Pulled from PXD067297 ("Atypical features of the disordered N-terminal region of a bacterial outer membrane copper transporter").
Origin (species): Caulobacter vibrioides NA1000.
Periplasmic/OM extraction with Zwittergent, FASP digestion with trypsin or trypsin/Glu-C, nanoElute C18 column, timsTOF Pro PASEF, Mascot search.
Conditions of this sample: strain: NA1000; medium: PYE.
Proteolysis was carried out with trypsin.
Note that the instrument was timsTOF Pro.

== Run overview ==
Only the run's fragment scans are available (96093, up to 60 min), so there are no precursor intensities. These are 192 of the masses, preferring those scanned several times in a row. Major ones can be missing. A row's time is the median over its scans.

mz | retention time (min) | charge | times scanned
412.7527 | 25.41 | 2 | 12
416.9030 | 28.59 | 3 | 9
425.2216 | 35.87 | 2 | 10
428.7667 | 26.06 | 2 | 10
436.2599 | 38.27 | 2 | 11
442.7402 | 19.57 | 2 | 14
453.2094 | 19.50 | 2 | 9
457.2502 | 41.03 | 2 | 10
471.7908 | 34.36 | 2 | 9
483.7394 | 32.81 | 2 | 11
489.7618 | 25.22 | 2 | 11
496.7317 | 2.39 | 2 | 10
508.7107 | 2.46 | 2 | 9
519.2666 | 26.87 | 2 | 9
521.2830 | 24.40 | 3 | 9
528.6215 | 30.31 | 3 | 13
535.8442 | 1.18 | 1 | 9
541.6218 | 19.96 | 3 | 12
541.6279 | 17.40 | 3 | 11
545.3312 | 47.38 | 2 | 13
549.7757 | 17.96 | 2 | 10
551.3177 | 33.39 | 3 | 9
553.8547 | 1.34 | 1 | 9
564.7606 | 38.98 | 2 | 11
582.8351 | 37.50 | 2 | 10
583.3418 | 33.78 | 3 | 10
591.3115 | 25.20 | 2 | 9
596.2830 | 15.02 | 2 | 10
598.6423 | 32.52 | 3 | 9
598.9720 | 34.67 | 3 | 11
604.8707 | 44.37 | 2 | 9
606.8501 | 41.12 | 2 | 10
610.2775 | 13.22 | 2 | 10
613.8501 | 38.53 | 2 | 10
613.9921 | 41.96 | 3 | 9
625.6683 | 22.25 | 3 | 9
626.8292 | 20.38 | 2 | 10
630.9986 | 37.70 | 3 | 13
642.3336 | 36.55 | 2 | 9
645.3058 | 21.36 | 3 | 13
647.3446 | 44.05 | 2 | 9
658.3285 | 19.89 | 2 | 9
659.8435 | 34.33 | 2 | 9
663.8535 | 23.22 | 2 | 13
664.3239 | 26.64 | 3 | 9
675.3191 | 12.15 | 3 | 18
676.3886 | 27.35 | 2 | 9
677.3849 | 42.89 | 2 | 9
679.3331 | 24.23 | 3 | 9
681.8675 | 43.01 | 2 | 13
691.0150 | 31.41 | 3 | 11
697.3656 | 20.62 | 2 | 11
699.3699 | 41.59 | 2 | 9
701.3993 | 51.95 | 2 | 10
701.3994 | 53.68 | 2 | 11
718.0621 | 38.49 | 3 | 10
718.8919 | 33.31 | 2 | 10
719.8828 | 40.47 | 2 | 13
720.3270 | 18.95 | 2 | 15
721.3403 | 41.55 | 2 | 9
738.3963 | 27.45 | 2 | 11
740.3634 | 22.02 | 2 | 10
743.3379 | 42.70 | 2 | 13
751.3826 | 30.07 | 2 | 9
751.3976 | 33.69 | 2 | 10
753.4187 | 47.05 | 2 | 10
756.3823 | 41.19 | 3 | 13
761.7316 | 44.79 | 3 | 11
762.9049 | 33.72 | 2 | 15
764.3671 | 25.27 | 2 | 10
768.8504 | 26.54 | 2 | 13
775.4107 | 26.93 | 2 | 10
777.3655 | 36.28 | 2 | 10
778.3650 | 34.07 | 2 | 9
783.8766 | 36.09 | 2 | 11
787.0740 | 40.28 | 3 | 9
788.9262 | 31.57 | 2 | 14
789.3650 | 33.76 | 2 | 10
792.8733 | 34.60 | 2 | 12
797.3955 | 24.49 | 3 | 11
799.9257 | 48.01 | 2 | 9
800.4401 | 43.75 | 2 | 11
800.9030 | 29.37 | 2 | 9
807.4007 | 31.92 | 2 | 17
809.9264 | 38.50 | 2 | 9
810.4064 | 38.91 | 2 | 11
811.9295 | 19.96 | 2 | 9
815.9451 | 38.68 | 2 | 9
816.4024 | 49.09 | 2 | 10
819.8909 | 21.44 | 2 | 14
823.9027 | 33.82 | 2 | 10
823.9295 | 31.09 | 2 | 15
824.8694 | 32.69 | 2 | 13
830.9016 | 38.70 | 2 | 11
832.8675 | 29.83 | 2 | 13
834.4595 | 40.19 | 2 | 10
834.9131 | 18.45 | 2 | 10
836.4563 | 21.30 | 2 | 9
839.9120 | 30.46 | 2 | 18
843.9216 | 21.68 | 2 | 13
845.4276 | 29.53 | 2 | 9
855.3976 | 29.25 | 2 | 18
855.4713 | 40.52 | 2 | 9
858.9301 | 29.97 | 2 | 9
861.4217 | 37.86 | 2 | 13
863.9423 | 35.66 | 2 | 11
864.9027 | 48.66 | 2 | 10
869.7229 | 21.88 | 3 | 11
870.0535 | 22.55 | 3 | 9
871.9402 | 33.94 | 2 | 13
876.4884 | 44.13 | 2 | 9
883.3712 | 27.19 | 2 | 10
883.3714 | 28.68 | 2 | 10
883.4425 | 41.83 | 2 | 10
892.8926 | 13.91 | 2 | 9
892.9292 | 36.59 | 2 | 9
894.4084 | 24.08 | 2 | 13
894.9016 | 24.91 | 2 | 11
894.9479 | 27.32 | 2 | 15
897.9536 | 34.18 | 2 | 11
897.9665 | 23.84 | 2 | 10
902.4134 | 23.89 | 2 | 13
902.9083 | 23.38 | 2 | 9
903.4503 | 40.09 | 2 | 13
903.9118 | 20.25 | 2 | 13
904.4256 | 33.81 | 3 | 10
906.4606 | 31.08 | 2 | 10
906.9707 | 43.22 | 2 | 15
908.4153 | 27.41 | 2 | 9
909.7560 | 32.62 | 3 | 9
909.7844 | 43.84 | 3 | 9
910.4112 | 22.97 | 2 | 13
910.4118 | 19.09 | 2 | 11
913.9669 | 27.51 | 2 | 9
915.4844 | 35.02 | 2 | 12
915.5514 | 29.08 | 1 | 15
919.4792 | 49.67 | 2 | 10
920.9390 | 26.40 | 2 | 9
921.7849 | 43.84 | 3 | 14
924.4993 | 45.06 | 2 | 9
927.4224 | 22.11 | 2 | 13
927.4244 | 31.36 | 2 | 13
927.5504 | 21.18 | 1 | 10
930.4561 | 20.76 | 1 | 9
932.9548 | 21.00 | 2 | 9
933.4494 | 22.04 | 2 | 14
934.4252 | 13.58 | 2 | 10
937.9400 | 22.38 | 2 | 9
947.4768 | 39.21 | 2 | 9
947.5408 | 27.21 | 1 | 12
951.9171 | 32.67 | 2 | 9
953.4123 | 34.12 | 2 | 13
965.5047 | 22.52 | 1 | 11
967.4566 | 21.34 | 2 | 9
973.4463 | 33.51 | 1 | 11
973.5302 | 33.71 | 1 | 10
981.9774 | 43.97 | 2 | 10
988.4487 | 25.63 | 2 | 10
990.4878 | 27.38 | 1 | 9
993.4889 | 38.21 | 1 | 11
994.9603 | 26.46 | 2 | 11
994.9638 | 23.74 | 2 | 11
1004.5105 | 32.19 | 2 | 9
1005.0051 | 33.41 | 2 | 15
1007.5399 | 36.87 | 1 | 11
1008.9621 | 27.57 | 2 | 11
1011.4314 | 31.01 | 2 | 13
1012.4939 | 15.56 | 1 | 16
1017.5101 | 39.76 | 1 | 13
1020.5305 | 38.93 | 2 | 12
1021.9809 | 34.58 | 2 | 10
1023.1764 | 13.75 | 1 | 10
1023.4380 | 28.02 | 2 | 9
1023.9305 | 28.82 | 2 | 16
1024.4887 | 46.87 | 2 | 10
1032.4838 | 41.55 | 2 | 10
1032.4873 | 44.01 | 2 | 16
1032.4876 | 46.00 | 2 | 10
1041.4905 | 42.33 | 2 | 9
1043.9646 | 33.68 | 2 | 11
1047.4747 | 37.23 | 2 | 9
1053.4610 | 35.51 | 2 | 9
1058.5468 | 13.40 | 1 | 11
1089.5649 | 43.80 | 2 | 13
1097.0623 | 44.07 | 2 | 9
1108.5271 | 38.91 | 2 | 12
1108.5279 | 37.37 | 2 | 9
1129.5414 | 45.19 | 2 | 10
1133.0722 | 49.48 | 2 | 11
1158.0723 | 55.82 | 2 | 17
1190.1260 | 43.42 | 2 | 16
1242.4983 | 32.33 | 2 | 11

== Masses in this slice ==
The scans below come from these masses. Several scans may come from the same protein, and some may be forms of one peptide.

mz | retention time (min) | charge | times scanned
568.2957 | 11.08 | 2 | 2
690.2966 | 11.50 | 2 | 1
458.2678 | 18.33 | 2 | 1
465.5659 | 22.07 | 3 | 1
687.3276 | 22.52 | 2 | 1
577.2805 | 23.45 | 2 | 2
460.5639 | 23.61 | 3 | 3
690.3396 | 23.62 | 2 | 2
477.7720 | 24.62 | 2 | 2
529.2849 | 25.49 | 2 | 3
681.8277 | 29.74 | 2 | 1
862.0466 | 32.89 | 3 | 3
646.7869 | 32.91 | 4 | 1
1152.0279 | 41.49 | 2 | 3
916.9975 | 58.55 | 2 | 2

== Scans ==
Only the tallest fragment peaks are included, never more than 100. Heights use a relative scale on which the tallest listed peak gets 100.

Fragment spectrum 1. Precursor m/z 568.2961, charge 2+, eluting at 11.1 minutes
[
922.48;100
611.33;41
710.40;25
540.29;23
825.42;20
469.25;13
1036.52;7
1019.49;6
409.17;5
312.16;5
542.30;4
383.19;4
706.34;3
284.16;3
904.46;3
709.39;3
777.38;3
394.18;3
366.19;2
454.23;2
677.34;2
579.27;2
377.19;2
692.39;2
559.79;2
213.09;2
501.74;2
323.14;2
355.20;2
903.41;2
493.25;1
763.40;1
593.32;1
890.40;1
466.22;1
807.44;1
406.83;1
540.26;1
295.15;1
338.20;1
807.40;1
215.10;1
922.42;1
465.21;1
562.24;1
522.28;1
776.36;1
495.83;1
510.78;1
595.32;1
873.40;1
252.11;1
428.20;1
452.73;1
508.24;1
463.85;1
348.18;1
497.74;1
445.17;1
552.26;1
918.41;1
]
Top candidate: VNPDVAAGGHAK 99%
Source protein: Diaminopimelate decarboxylase (lysA, A0A0H3C9G7)
Ion assignments: 469.25 (y5), 540.29 (y6), 611.33 (y7), 710.40 (y8), 825.42 (y9), 922.48 (y10), 1036.52 (y11), 807.40 (y9-H2O), 904.46 (y10-H2O), 452.73 (y10-H2O^2), 1019.49 (y11-NH3), 409.17 (b4-NH3), 508.24 (b5-NH3), 579.27 (b6-NH3), 559.79 (prec-NH3^2), 213.09 (internal-PD), 215.10 (internal-DV), 252.11 (internal-GGH), 312.16 (internal-PDV), 383.19 (internal-PDVA), 454.23 (internal-PDVAA)

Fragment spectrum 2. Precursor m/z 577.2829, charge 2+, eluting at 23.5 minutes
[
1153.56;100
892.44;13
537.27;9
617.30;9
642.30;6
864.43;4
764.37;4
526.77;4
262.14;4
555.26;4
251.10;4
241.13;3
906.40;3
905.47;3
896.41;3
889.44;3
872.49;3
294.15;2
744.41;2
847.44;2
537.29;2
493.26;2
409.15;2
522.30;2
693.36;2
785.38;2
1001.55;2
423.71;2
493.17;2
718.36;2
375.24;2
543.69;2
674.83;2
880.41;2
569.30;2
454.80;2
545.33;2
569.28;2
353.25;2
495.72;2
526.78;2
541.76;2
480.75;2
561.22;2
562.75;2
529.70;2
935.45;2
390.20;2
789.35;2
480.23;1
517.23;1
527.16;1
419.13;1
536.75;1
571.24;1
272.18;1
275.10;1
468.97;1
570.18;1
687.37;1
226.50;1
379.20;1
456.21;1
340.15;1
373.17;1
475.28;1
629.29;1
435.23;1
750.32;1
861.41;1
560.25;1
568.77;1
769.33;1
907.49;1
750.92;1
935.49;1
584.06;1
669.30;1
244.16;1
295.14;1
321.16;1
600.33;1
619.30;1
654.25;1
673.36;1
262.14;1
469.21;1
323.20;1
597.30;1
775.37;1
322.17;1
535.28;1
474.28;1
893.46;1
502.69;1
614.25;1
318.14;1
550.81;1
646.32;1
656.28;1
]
Top candidate: TRPFDFQDK 98%
Source protein: Alpha-glucosidase (B7Z12_10820, A0A258D552)
Ion assignments: 262.14 (y2), 390.20 (y3), 537.27 (y4), 896.41 (y7), 526.77 (y8^2), 617.30 (b5), 764.37 (b6), 892.44 (b7), 373.17 (y3-NH3), 318.14 (y5-NH3^2), 241.13 (b2-NH3), 495.72 (b8-NH3^2), 568.77 (prec-NH3^2), 1153.56 (prec)

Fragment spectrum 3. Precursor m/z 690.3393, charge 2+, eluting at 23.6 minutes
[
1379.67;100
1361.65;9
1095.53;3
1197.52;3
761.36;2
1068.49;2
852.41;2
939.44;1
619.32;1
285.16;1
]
Top candidate: QRPTYDEMLAR 60%
Source protein: Diaminopimelate decarboxylase (lysA, A0A0H3C9G7), if the peptide is right
Ion assignments: 619.32 (y5), 1095.53 (y9), 285.16 (b2), 761.36 (b6), 1379.67 (prec)

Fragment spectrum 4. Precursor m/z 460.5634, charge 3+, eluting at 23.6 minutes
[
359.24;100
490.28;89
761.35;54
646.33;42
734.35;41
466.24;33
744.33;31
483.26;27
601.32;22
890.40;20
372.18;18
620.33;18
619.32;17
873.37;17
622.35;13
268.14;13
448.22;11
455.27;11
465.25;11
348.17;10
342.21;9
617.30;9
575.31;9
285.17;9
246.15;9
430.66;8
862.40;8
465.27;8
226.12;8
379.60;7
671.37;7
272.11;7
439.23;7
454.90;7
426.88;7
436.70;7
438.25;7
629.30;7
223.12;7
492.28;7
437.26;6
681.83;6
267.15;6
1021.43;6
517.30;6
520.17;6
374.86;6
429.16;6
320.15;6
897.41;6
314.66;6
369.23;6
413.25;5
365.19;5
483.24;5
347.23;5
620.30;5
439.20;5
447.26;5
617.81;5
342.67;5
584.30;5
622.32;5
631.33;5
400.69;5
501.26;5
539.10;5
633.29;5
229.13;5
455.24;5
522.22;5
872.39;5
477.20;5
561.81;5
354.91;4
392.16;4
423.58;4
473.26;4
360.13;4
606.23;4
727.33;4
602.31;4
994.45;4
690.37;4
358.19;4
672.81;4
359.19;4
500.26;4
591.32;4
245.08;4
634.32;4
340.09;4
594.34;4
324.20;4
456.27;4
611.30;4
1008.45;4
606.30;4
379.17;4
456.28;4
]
Top candidate: QRPTYDEMLAR 99%
Source protein: Diaminopimelate decarboxylase (lysA, A0A0H3C9G7)
Ion assignments: 359.24 (y3), 490.28 (y4), 619.32 (y5), 734.35 (y6), 897.41 (y7), 285.17 (b2), 483.26 (b4), 646.33 (b5), 761.35 (b6), 890.40 (b7), 1021.43 (b8), 229.13 (y2-NH3), 342.21 (y3-NH3), 473.26 (y4-NH3), 601.32 (y5-H2O), 602.31 (y5-NH3), 617.30 (y10-H2O^2), 617.81 (y10-NH3^2), 267.15 (b2-H2O), 268.14 (b2-NH3), 365.19 (b3-NH3), 465.25 (b4-H2O), 466.24 (b4-NH3), 629.30 (b5-NH3), 314.66 (b5-H2O^2), 744.33 (b6-NH3), 372.18 (b6-H2O^2), 872.39 (b7-H2O), 873.37 (b7-NH3), 436.70 (b7-H2O^2), 455.27 (a4), 862.40 (a7), 245.08 (internal-DE)

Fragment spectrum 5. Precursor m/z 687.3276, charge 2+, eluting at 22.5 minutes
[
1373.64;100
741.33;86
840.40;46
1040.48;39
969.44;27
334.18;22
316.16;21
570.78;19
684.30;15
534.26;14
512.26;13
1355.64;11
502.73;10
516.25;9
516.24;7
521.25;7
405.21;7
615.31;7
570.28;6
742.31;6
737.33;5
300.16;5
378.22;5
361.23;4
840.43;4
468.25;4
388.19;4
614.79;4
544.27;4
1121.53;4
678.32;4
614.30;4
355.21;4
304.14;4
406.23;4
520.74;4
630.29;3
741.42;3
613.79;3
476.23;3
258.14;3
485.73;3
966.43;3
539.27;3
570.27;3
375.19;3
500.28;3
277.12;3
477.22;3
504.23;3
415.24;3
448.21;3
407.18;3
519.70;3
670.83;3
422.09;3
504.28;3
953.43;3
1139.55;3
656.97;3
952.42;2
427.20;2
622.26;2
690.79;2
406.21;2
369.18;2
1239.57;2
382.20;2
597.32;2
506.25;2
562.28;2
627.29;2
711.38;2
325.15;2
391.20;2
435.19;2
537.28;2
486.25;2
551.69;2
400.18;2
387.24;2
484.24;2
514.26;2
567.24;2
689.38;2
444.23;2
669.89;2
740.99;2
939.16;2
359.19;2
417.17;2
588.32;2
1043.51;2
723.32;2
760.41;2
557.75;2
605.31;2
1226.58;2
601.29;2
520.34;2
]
Top candidate: FSVAEVGGDHAER 99%
Source protein: Alpha-glucosidase (B7Z12_10820, A0A258D552)
Ion assignments: 375.19 (y3), 512.26 (y4), 627.29 (y5), 684.30 (y6), 741.33 (y7), 840.40 (y8), 969.44 (y9), 1040.48 (y10), 520.74 (y10^2), 1139.55 (y11), 570.27 (y11^2), 1226.58 (y12), 613.79 (y12^2), 334.18 (b3), 405.21 (b4), 534.26 (b5), 723.32 (y7-H2O), 952.42 (y9-NH3), 476.23 (y9-H2O^2), 1121.53 (y11-H2O), 316.16 (b3-H2O), 516.25 (b5-H2O), 615.31 (b6-H2O), 678.32 (prec-H2O^2), 1373.64 (prec), 258.14 (internal-SVA), 300.16 (internal-VAE), 614.30 (y12^2 13C), 614.79 (y12^2 13C2), 953.43 (y9-NH3 13C)

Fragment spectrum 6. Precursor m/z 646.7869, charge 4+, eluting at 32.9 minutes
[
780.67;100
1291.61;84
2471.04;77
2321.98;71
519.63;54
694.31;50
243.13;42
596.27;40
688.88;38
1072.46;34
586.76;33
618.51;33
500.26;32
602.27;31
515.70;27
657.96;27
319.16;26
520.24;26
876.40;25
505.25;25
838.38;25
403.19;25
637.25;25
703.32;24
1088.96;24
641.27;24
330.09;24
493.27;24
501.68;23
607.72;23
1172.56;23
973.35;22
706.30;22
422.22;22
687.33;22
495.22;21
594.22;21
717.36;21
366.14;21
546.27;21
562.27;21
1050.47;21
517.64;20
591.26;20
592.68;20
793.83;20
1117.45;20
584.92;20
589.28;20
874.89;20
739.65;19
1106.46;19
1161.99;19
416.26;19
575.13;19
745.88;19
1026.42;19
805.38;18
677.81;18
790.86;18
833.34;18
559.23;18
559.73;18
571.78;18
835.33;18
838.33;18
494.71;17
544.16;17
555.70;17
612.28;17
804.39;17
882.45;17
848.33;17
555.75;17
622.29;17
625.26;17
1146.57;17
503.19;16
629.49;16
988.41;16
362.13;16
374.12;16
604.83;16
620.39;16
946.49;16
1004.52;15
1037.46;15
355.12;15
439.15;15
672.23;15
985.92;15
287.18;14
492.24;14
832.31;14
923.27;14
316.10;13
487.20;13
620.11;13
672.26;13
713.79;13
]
Top candidate: LMQDQAFHAYVYEGVTHDC(cam)GDK 90%
Source protein: UTP--glucose-1-phosphate uridylyltransferase (CCNA_03752, A0A0H3CCD6)
Ion assignments: 319.16 (y3), 594.22 (y5), 366.14 (y6^2), 832.31 (y7), 988.41 (y9), 494.71 (y9^2), 1117.45 (y10), 559.23 (y10^2), 1106.46 (y19^2), 780.67 (y20^3), 2471.04 (y21), 618.51 (y21^4), 1161.99 (b20^2), 2321.98 (y20-H2O), 495.22 (y9^2 13C), 559.73 (y10^2 13C)

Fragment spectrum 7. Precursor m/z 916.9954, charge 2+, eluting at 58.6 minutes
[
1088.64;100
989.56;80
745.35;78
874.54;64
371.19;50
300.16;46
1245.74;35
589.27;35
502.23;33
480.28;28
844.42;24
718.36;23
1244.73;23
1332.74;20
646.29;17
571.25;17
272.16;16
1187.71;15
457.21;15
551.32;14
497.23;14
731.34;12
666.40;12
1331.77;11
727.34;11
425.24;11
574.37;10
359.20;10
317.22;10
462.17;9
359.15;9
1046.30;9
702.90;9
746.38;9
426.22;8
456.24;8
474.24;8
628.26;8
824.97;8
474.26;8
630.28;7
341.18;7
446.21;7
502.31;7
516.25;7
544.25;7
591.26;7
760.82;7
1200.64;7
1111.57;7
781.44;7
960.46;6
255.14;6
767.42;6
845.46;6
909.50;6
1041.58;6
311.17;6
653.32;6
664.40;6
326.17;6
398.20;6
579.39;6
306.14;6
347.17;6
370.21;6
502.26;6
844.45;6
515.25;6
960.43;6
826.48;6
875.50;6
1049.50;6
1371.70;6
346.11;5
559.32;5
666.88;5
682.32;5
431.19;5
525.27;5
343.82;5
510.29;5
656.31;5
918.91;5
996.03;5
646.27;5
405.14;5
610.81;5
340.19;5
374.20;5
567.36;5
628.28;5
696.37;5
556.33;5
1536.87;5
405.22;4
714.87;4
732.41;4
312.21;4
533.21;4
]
Top candidate: DALAMSGVVDPLIAYAVK 99%
Source protein: Diaminopimelate decarboxylase (lysA, A0A0H3C9G7)
Ion assignments: 317.22 (y3), 480.28 (y4), 551.32 (y5), 664.40 (y6), 874.54 (y8), 989.56 (y9), 1088.64 (y10), 1187.71 (y11), 1244.73 (y12), 1331.77 (y13), 767.42 (y15^2), 300.16 (b3), 371.19 (b4), 502.23 (b5), 589.27 (b6), 646.29 (b7), 745.35 (b8), 844.42 (b9), 571.25 (b6-H2O), 628.28 (b7-H2O), 727.34 (b8-H2O), 272.16 (a3), 474.24 (a5), 306.14 (internal-AYA), 326.17 (internal-DPL), 425.24 (internal-VDPL)

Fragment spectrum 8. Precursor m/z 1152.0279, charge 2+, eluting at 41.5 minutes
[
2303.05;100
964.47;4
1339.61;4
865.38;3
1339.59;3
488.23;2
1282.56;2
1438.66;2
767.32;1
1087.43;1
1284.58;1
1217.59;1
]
Top candidate: TGETVYDVVGPVC(cam)ETGDTFTR 90%
Source protein: Diaminopimelate decarboxylase (lysA, A0A0H3C9G7)
Ion assignments: 1282.56 (y11), 1339.59 (y12), 1438.66 (y13), 488.23 (b5), 865.38 (b8), 964.47 (b9), 1217.59 (b12), 2303.05 (prec)

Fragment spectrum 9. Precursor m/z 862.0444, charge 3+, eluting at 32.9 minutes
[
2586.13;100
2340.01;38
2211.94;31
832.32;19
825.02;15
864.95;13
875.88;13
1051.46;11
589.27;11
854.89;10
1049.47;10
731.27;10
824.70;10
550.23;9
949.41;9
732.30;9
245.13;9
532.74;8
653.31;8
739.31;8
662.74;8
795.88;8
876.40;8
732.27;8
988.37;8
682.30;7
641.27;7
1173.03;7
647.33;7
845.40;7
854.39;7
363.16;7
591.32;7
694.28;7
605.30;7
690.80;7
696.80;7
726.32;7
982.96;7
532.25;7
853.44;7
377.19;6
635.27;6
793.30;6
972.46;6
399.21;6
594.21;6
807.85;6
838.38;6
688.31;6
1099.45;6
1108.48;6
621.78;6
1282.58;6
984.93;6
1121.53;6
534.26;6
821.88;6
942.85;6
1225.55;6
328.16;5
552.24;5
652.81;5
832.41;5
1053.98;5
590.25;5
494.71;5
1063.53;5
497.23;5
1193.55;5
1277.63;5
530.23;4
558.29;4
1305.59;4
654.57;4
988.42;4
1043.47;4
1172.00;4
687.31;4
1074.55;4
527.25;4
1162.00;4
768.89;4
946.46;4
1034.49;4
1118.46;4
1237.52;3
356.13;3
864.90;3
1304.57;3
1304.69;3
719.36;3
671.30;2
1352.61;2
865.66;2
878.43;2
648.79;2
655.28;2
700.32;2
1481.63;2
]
The same neutral mass as scan 6, at another charge and at about the same time. Recurring here: scan 6's b20^2, y5, y7, y9 and y9^2.
Top candidate: LMQDQAFHAYVYEGVTHDC(cam)GDK 99%
Source protein: UTP--glucose-1-phosphate uridylyltransferase (CCNA_03752, A0A0H3CCD6)
Ion assignments: 594.21 (y5), 731.27 (y6), 832.32 (y7), 988.42 (y9), 494.71 (y9^2), 875.88 (y15^2), 949.41 (y16^2), 984.93 (y17^2), 2211.94 (y19), 2340.01 (y20), 687.31 (b6), 652.81 (b11^2), 1162.00 (b20^2), 1099.45 (y10-H2O), 550.23 (y10-H2O^2), 653.31 (b11^2 13C)

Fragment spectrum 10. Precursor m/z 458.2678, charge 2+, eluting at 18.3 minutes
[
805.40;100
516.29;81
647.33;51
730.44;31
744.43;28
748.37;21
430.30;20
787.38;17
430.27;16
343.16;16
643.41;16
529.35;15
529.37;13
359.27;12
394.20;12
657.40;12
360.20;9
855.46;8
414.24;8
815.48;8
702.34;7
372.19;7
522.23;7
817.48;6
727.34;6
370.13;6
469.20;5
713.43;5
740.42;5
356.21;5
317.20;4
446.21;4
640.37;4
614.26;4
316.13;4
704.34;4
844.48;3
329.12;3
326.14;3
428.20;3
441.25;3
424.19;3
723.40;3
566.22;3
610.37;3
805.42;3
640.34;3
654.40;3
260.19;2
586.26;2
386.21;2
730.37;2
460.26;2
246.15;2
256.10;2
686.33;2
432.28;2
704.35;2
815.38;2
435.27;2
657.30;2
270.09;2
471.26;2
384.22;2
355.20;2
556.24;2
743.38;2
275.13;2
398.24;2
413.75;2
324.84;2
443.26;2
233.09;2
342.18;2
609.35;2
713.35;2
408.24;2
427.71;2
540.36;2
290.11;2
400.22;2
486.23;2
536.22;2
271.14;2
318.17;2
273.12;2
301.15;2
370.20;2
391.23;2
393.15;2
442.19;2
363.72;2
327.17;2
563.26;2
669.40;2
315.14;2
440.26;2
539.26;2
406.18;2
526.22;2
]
Top candidate: ANSNVAVLK 99%
Source protein: Diaminopimelate decarboxylase (lysA, A0A0H3C9G7)
Ion assignments: 260.19 (y2), 359.27 (y3), 430.30 (y4), 529.37 (y5), 643.41 (y6), 730.44 (y7), 844.48 (y8), 273.12 (b3), 486.23 (b5), 713.43 (y7-NH3), 413.75 (y8-H2O^2), 414.24 (y8-NH3^2), 256.10 (b3-NH3), 469.20 (b5-NH3), 539.26 (b6-H2O)

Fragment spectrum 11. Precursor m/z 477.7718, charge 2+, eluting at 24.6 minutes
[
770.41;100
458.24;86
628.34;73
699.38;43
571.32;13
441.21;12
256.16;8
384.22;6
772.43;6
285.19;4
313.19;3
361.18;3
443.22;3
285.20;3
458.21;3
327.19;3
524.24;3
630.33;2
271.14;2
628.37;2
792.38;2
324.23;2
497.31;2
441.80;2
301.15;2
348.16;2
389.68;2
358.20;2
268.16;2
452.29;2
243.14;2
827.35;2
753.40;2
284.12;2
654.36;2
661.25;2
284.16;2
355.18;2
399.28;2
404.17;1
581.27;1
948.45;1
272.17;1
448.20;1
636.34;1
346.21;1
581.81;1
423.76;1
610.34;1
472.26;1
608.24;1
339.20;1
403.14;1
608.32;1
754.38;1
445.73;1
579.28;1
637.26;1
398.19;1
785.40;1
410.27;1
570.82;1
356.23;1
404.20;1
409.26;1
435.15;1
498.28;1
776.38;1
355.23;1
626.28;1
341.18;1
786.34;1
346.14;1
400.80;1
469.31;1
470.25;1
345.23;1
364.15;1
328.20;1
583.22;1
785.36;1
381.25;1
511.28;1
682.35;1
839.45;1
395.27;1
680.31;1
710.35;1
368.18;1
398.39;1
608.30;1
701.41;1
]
Top candidate: ALAAGIPGER 99%
Source protein: Diaminopimelate decarboxylase (lysA, A0A0H3C9G7)
Ion assignments: 361.18 (y3), 458.24 (y4), 571.32 (y5), 628.34 (y6), 699.38 (y7), 770.41 (y8), 256.16 (b3), 384.22 (b5), 497.31 (b6), 441.21 (y4-NH3), 610.34 (y6-H2O), 682.35 (y7-NH3), 753.40 (y8-NH3), 356.23 (a5), 469.31 (a6), 284.12 (internal-PGE), 313.19 (internal-LAAG), 339.20 (internal-AGIP)

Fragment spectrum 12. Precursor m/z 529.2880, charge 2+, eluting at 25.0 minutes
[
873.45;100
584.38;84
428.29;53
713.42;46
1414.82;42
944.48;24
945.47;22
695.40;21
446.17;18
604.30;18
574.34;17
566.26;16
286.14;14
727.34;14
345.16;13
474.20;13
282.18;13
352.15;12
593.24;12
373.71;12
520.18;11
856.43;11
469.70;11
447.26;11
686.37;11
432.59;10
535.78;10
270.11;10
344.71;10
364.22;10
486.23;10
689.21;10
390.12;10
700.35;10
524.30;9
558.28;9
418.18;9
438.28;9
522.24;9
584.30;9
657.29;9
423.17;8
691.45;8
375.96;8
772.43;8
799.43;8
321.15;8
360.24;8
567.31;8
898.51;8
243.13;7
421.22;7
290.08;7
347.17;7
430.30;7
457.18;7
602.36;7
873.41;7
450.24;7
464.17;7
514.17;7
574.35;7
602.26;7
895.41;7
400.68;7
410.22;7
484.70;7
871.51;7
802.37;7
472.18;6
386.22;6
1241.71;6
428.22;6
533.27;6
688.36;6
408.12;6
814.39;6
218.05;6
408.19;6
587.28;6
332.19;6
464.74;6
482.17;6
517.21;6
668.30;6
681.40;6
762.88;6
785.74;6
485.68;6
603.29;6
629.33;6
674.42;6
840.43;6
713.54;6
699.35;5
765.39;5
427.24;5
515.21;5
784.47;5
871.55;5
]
Top candidate: LAC(cam)EGVPLAK 99%
Source protein: Diaminopimelate decarboxylase (lysA, A0A0H3C9G7)
Ion assignments: 428.29 (y4), 584.38 (y6), 713.42 (y7), 873.45 (y8), 944.48 (y9), 345.16 (b3), 474.20 (b4), 727.34 (b7), 840.43 (b8), 695.40 (y7-H2O), 856.43 (y8-NH3), 428.22 (y8-H2O^2), 699.35 (a7), 282.18 (internal-PLA), 286.14 (internal-EGV), 446.17 (internal-C(cam)EGV)

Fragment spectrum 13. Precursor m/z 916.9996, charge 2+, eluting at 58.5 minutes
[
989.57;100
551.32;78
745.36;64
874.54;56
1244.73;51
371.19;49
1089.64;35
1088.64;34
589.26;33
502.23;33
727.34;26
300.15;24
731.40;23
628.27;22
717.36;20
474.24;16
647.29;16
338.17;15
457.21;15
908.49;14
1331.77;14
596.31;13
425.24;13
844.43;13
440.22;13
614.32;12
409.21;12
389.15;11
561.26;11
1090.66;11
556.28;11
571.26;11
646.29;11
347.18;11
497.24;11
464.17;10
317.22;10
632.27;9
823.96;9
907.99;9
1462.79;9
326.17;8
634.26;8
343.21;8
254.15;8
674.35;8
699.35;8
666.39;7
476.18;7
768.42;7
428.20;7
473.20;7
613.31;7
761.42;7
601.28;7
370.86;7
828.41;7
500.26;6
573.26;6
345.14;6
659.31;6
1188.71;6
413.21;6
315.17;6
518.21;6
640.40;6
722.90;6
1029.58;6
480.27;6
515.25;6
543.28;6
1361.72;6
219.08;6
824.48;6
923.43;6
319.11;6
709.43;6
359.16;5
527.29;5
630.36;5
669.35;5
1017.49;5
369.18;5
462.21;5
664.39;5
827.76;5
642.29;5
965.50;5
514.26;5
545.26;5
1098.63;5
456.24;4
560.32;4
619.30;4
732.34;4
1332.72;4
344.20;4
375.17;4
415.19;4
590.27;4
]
The same precursor as scan 7 and at about the same time. Shared peaks include scan 7's y3, y5, y6, y8, y9, y10, y12 and y13.
Top candidate: DALAMSGVVDPLIAYAVK 99%
Source protein: Diaminopimelate decarboxylase (lysA, A0A0H3C9G7)
Ion assignments: 317.22 (y3), 551.32 (y5), 664.39 (y6), 874.54 (y8), 989.57 (y9), 1088.64 (y10), 1244.73 (y12), 1331.77 (y13), 666.39 (y13^2), 1462.79 (y14), 823.96 (y16^2), 300.15 (b3), 371.19 (b4), 502.23 (b5), 589.26 (b6), 646.29 (b7), 745.36 (b8), 844.43 (b9), 722.90 (y14-H2O^2), 571.26 (b6-H2O), 628.27 (b7-H2O), 727.34 (b8-H2O), 474.24 (a5), 717.36 (a8), 907.99 (prec-H2O^2), 908.49 (prec-NH3^2), 219.08 (internal-MS), 326.17 (internal-DPL), 375.17 (internal-MSGV), 425.24 (internal-VDPL), 1089.64 (y10 13C)

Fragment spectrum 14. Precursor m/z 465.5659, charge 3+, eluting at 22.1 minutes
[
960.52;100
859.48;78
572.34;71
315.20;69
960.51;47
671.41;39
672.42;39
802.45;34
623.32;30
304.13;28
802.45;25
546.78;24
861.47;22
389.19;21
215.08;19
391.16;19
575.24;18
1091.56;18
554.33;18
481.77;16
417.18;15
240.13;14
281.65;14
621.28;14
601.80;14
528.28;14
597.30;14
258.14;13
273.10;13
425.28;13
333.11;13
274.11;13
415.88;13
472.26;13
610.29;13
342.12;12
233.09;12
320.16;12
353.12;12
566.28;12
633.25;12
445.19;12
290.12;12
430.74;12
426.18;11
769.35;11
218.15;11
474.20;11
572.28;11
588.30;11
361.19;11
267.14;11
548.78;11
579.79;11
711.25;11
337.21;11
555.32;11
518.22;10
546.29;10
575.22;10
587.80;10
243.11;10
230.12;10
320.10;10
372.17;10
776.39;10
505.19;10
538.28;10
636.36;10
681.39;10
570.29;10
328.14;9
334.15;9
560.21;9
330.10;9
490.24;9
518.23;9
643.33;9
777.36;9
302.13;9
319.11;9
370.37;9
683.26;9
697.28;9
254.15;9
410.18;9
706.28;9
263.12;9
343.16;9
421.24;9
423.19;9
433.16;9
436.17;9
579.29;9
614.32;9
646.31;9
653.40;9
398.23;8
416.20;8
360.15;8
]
Top candidate: MATMTGMVEKPAK 99%
Source protein: UTP--glucose-1-phosphate uridylyltransferase (CCNA_03752, A0A0H3CCD6)
Ion assignments: 218.15 (y2), 315.20 (y3), 572.34 (y5), 671.41 (y6), 802.45 (y7), 859.48 (y8), 960.52 (y9), 1091.56 (y10), 546.29 (y10^2), 304.13 (b3), 554.33 (y5-H2O), 555.32 (y5-NH3), 653.40 (y6-H2O), 421.24 (y8-H2O^2), 472.26 (y9-NH3^2), 587.80 (y11-H2O^2), 588.30 (y11-NH3^2), 623.32 (y12-H2O^2), 518.22 (b5-H2O), 706.28 (b7-H2O), 290.12 (internal-MTG), 417.18 (internal-GMVE)

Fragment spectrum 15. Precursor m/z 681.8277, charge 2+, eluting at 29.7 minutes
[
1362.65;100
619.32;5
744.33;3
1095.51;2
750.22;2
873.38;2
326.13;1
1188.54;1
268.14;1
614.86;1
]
Against scan 4, this peptide measures about 17.03 Da lighter. The peaks in common include scan 4's y5. Shifted by that mass: that scan's b2 to 268.14, b6 to 744.33, b7 to 873.38.
Top candidate: (pyro)-QRPTYDEMLAR 90%
Source protein: Diaminopimelate decarboxylase (lysA, A0A0H3C9G7)
Ion assignments: 619.32 (y5), 1095.51 (y9), 268.14 (b2), 744.33 (b6), 873.38 (b7), 1188.54 (b10), 1362.65 (prec)

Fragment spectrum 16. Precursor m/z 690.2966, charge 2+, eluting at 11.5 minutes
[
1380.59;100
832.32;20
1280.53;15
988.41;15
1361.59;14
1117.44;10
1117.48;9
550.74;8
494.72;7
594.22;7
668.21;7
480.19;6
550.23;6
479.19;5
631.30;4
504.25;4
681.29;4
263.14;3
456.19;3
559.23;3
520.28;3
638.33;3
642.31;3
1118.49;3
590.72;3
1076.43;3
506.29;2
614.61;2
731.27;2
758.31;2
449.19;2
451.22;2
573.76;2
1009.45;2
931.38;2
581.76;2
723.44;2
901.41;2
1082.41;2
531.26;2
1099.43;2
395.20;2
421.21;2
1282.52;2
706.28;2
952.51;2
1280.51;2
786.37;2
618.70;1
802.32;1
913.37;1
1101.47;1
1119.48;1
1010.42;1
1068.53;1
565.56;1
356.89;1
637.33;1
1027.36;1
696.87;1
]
Relative to scan 9, this peptide measures about 1204.53 Da lighter. Recurring here: scan 9's y5, y6, y7, y9 and y9^2.
Top candidate: VYEGVTHDC(cam)GDK 99%
Source protein: UTP--glucose-1-phosphate uridylyltransferase (CCNA_03752, A0A0H3CCD6)
Ion assignments: 479.19 (y4), 594.22 (y5), 731.27 (y6), 832.32 (y7), 931.38 (y8), 988.41 (y9), 494.72 (y9^2), 1117.44 (y10), 559.23 (y10^2), 1280.53 (y11), 263.14 (b2), 449.19 (b4), 786.37 (b7), 901.41 (b8), 913.37 (y8-H2O), 1099.43 (y10-H2O), 550.23 (y10-H2O^2), 631.30 (b6-H2O), 421.21 (a4), 681.29 (prec-H2O^2), 395.20 (internal-GVTH)

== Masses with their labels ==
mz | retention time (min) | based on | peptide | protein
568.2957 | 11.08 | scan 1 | VNPDVAAGGHAK | lysA
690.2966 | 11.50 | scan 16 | VYEGVTHDC(cam)GDK | UTP--glucose-1-phosphate uridylyltransferase (A0A0H3CCD6)
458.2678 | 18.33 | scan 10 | ANSNVAVLK | lysA
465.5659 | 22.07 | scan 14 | MATMTGMVEKPAK | UTP--glucose-1-phosphate uridylyltransferase (A0A0H3CCD6)
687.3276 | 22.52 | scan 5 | FSVAEVGGDHAER | Alpha-glucosidase (A0A258D552)
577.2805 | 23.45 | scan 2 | TRPFDFQDK | Alpha-glucosidase (A0A258D552)
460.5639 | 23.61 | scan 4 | QRPTYDEMLAR | lysA
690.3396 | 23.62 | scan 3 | QRPTYDEMLAR (uncertain) | lysA, if the peptide is right
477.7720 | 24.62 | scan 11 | ALAAGIPGER | lysA
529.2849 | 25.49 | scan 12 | LAC(cam)EGVPLAK | lysA
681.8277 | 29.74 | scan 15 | (pyro)-QRPTYDEMLAR | lysA
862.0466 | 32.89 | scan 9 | LMQDQAFHAYVYEGVTHDC(cam)GDK | UTP--glucose-1-phosphate uridylyltransferase (A0A0H3CCD6)
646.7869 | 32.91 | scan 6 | LMQDQAFHAYVYEGVTHDC(cam)GDK | UTP--glucose-1-phosphate uridylyltransferase (A0A0H3CCD6)
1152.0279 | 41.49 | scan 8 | TGETVYDVVGPVC(cam)ETGDTFTR | lysA
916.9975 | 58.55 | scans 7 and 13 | DALAMSGVVDPLIAYAVK | lysA

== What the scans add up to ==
- Scans 1, 4, 7, 8, 10, 11, 12, 13 and 15: 7 peptides of Diaminopimelate decarboxylase (lysA, A0A0H3C9G7). These scans cover residues 11-20, 46-72, 92-101, 153-164, 334-354 and 404-414 of its 421 residues. Scan 3 may belong here too.
- Scans 2 and 5: 2 peptides of Alpha-glucosidase (B7Z12_10820, A0A258D552). These scans cover residues 224-232 and 259-271 of its 526 residues.
- Scans 6, 9, 14 and 16: 3 peptides of UTP--glucose-1-phosphate uridylyltransferase (CCNA_03752, A0A0H3CCD6). These scans cover residues 191-203 and 246-267 of its 298 residues.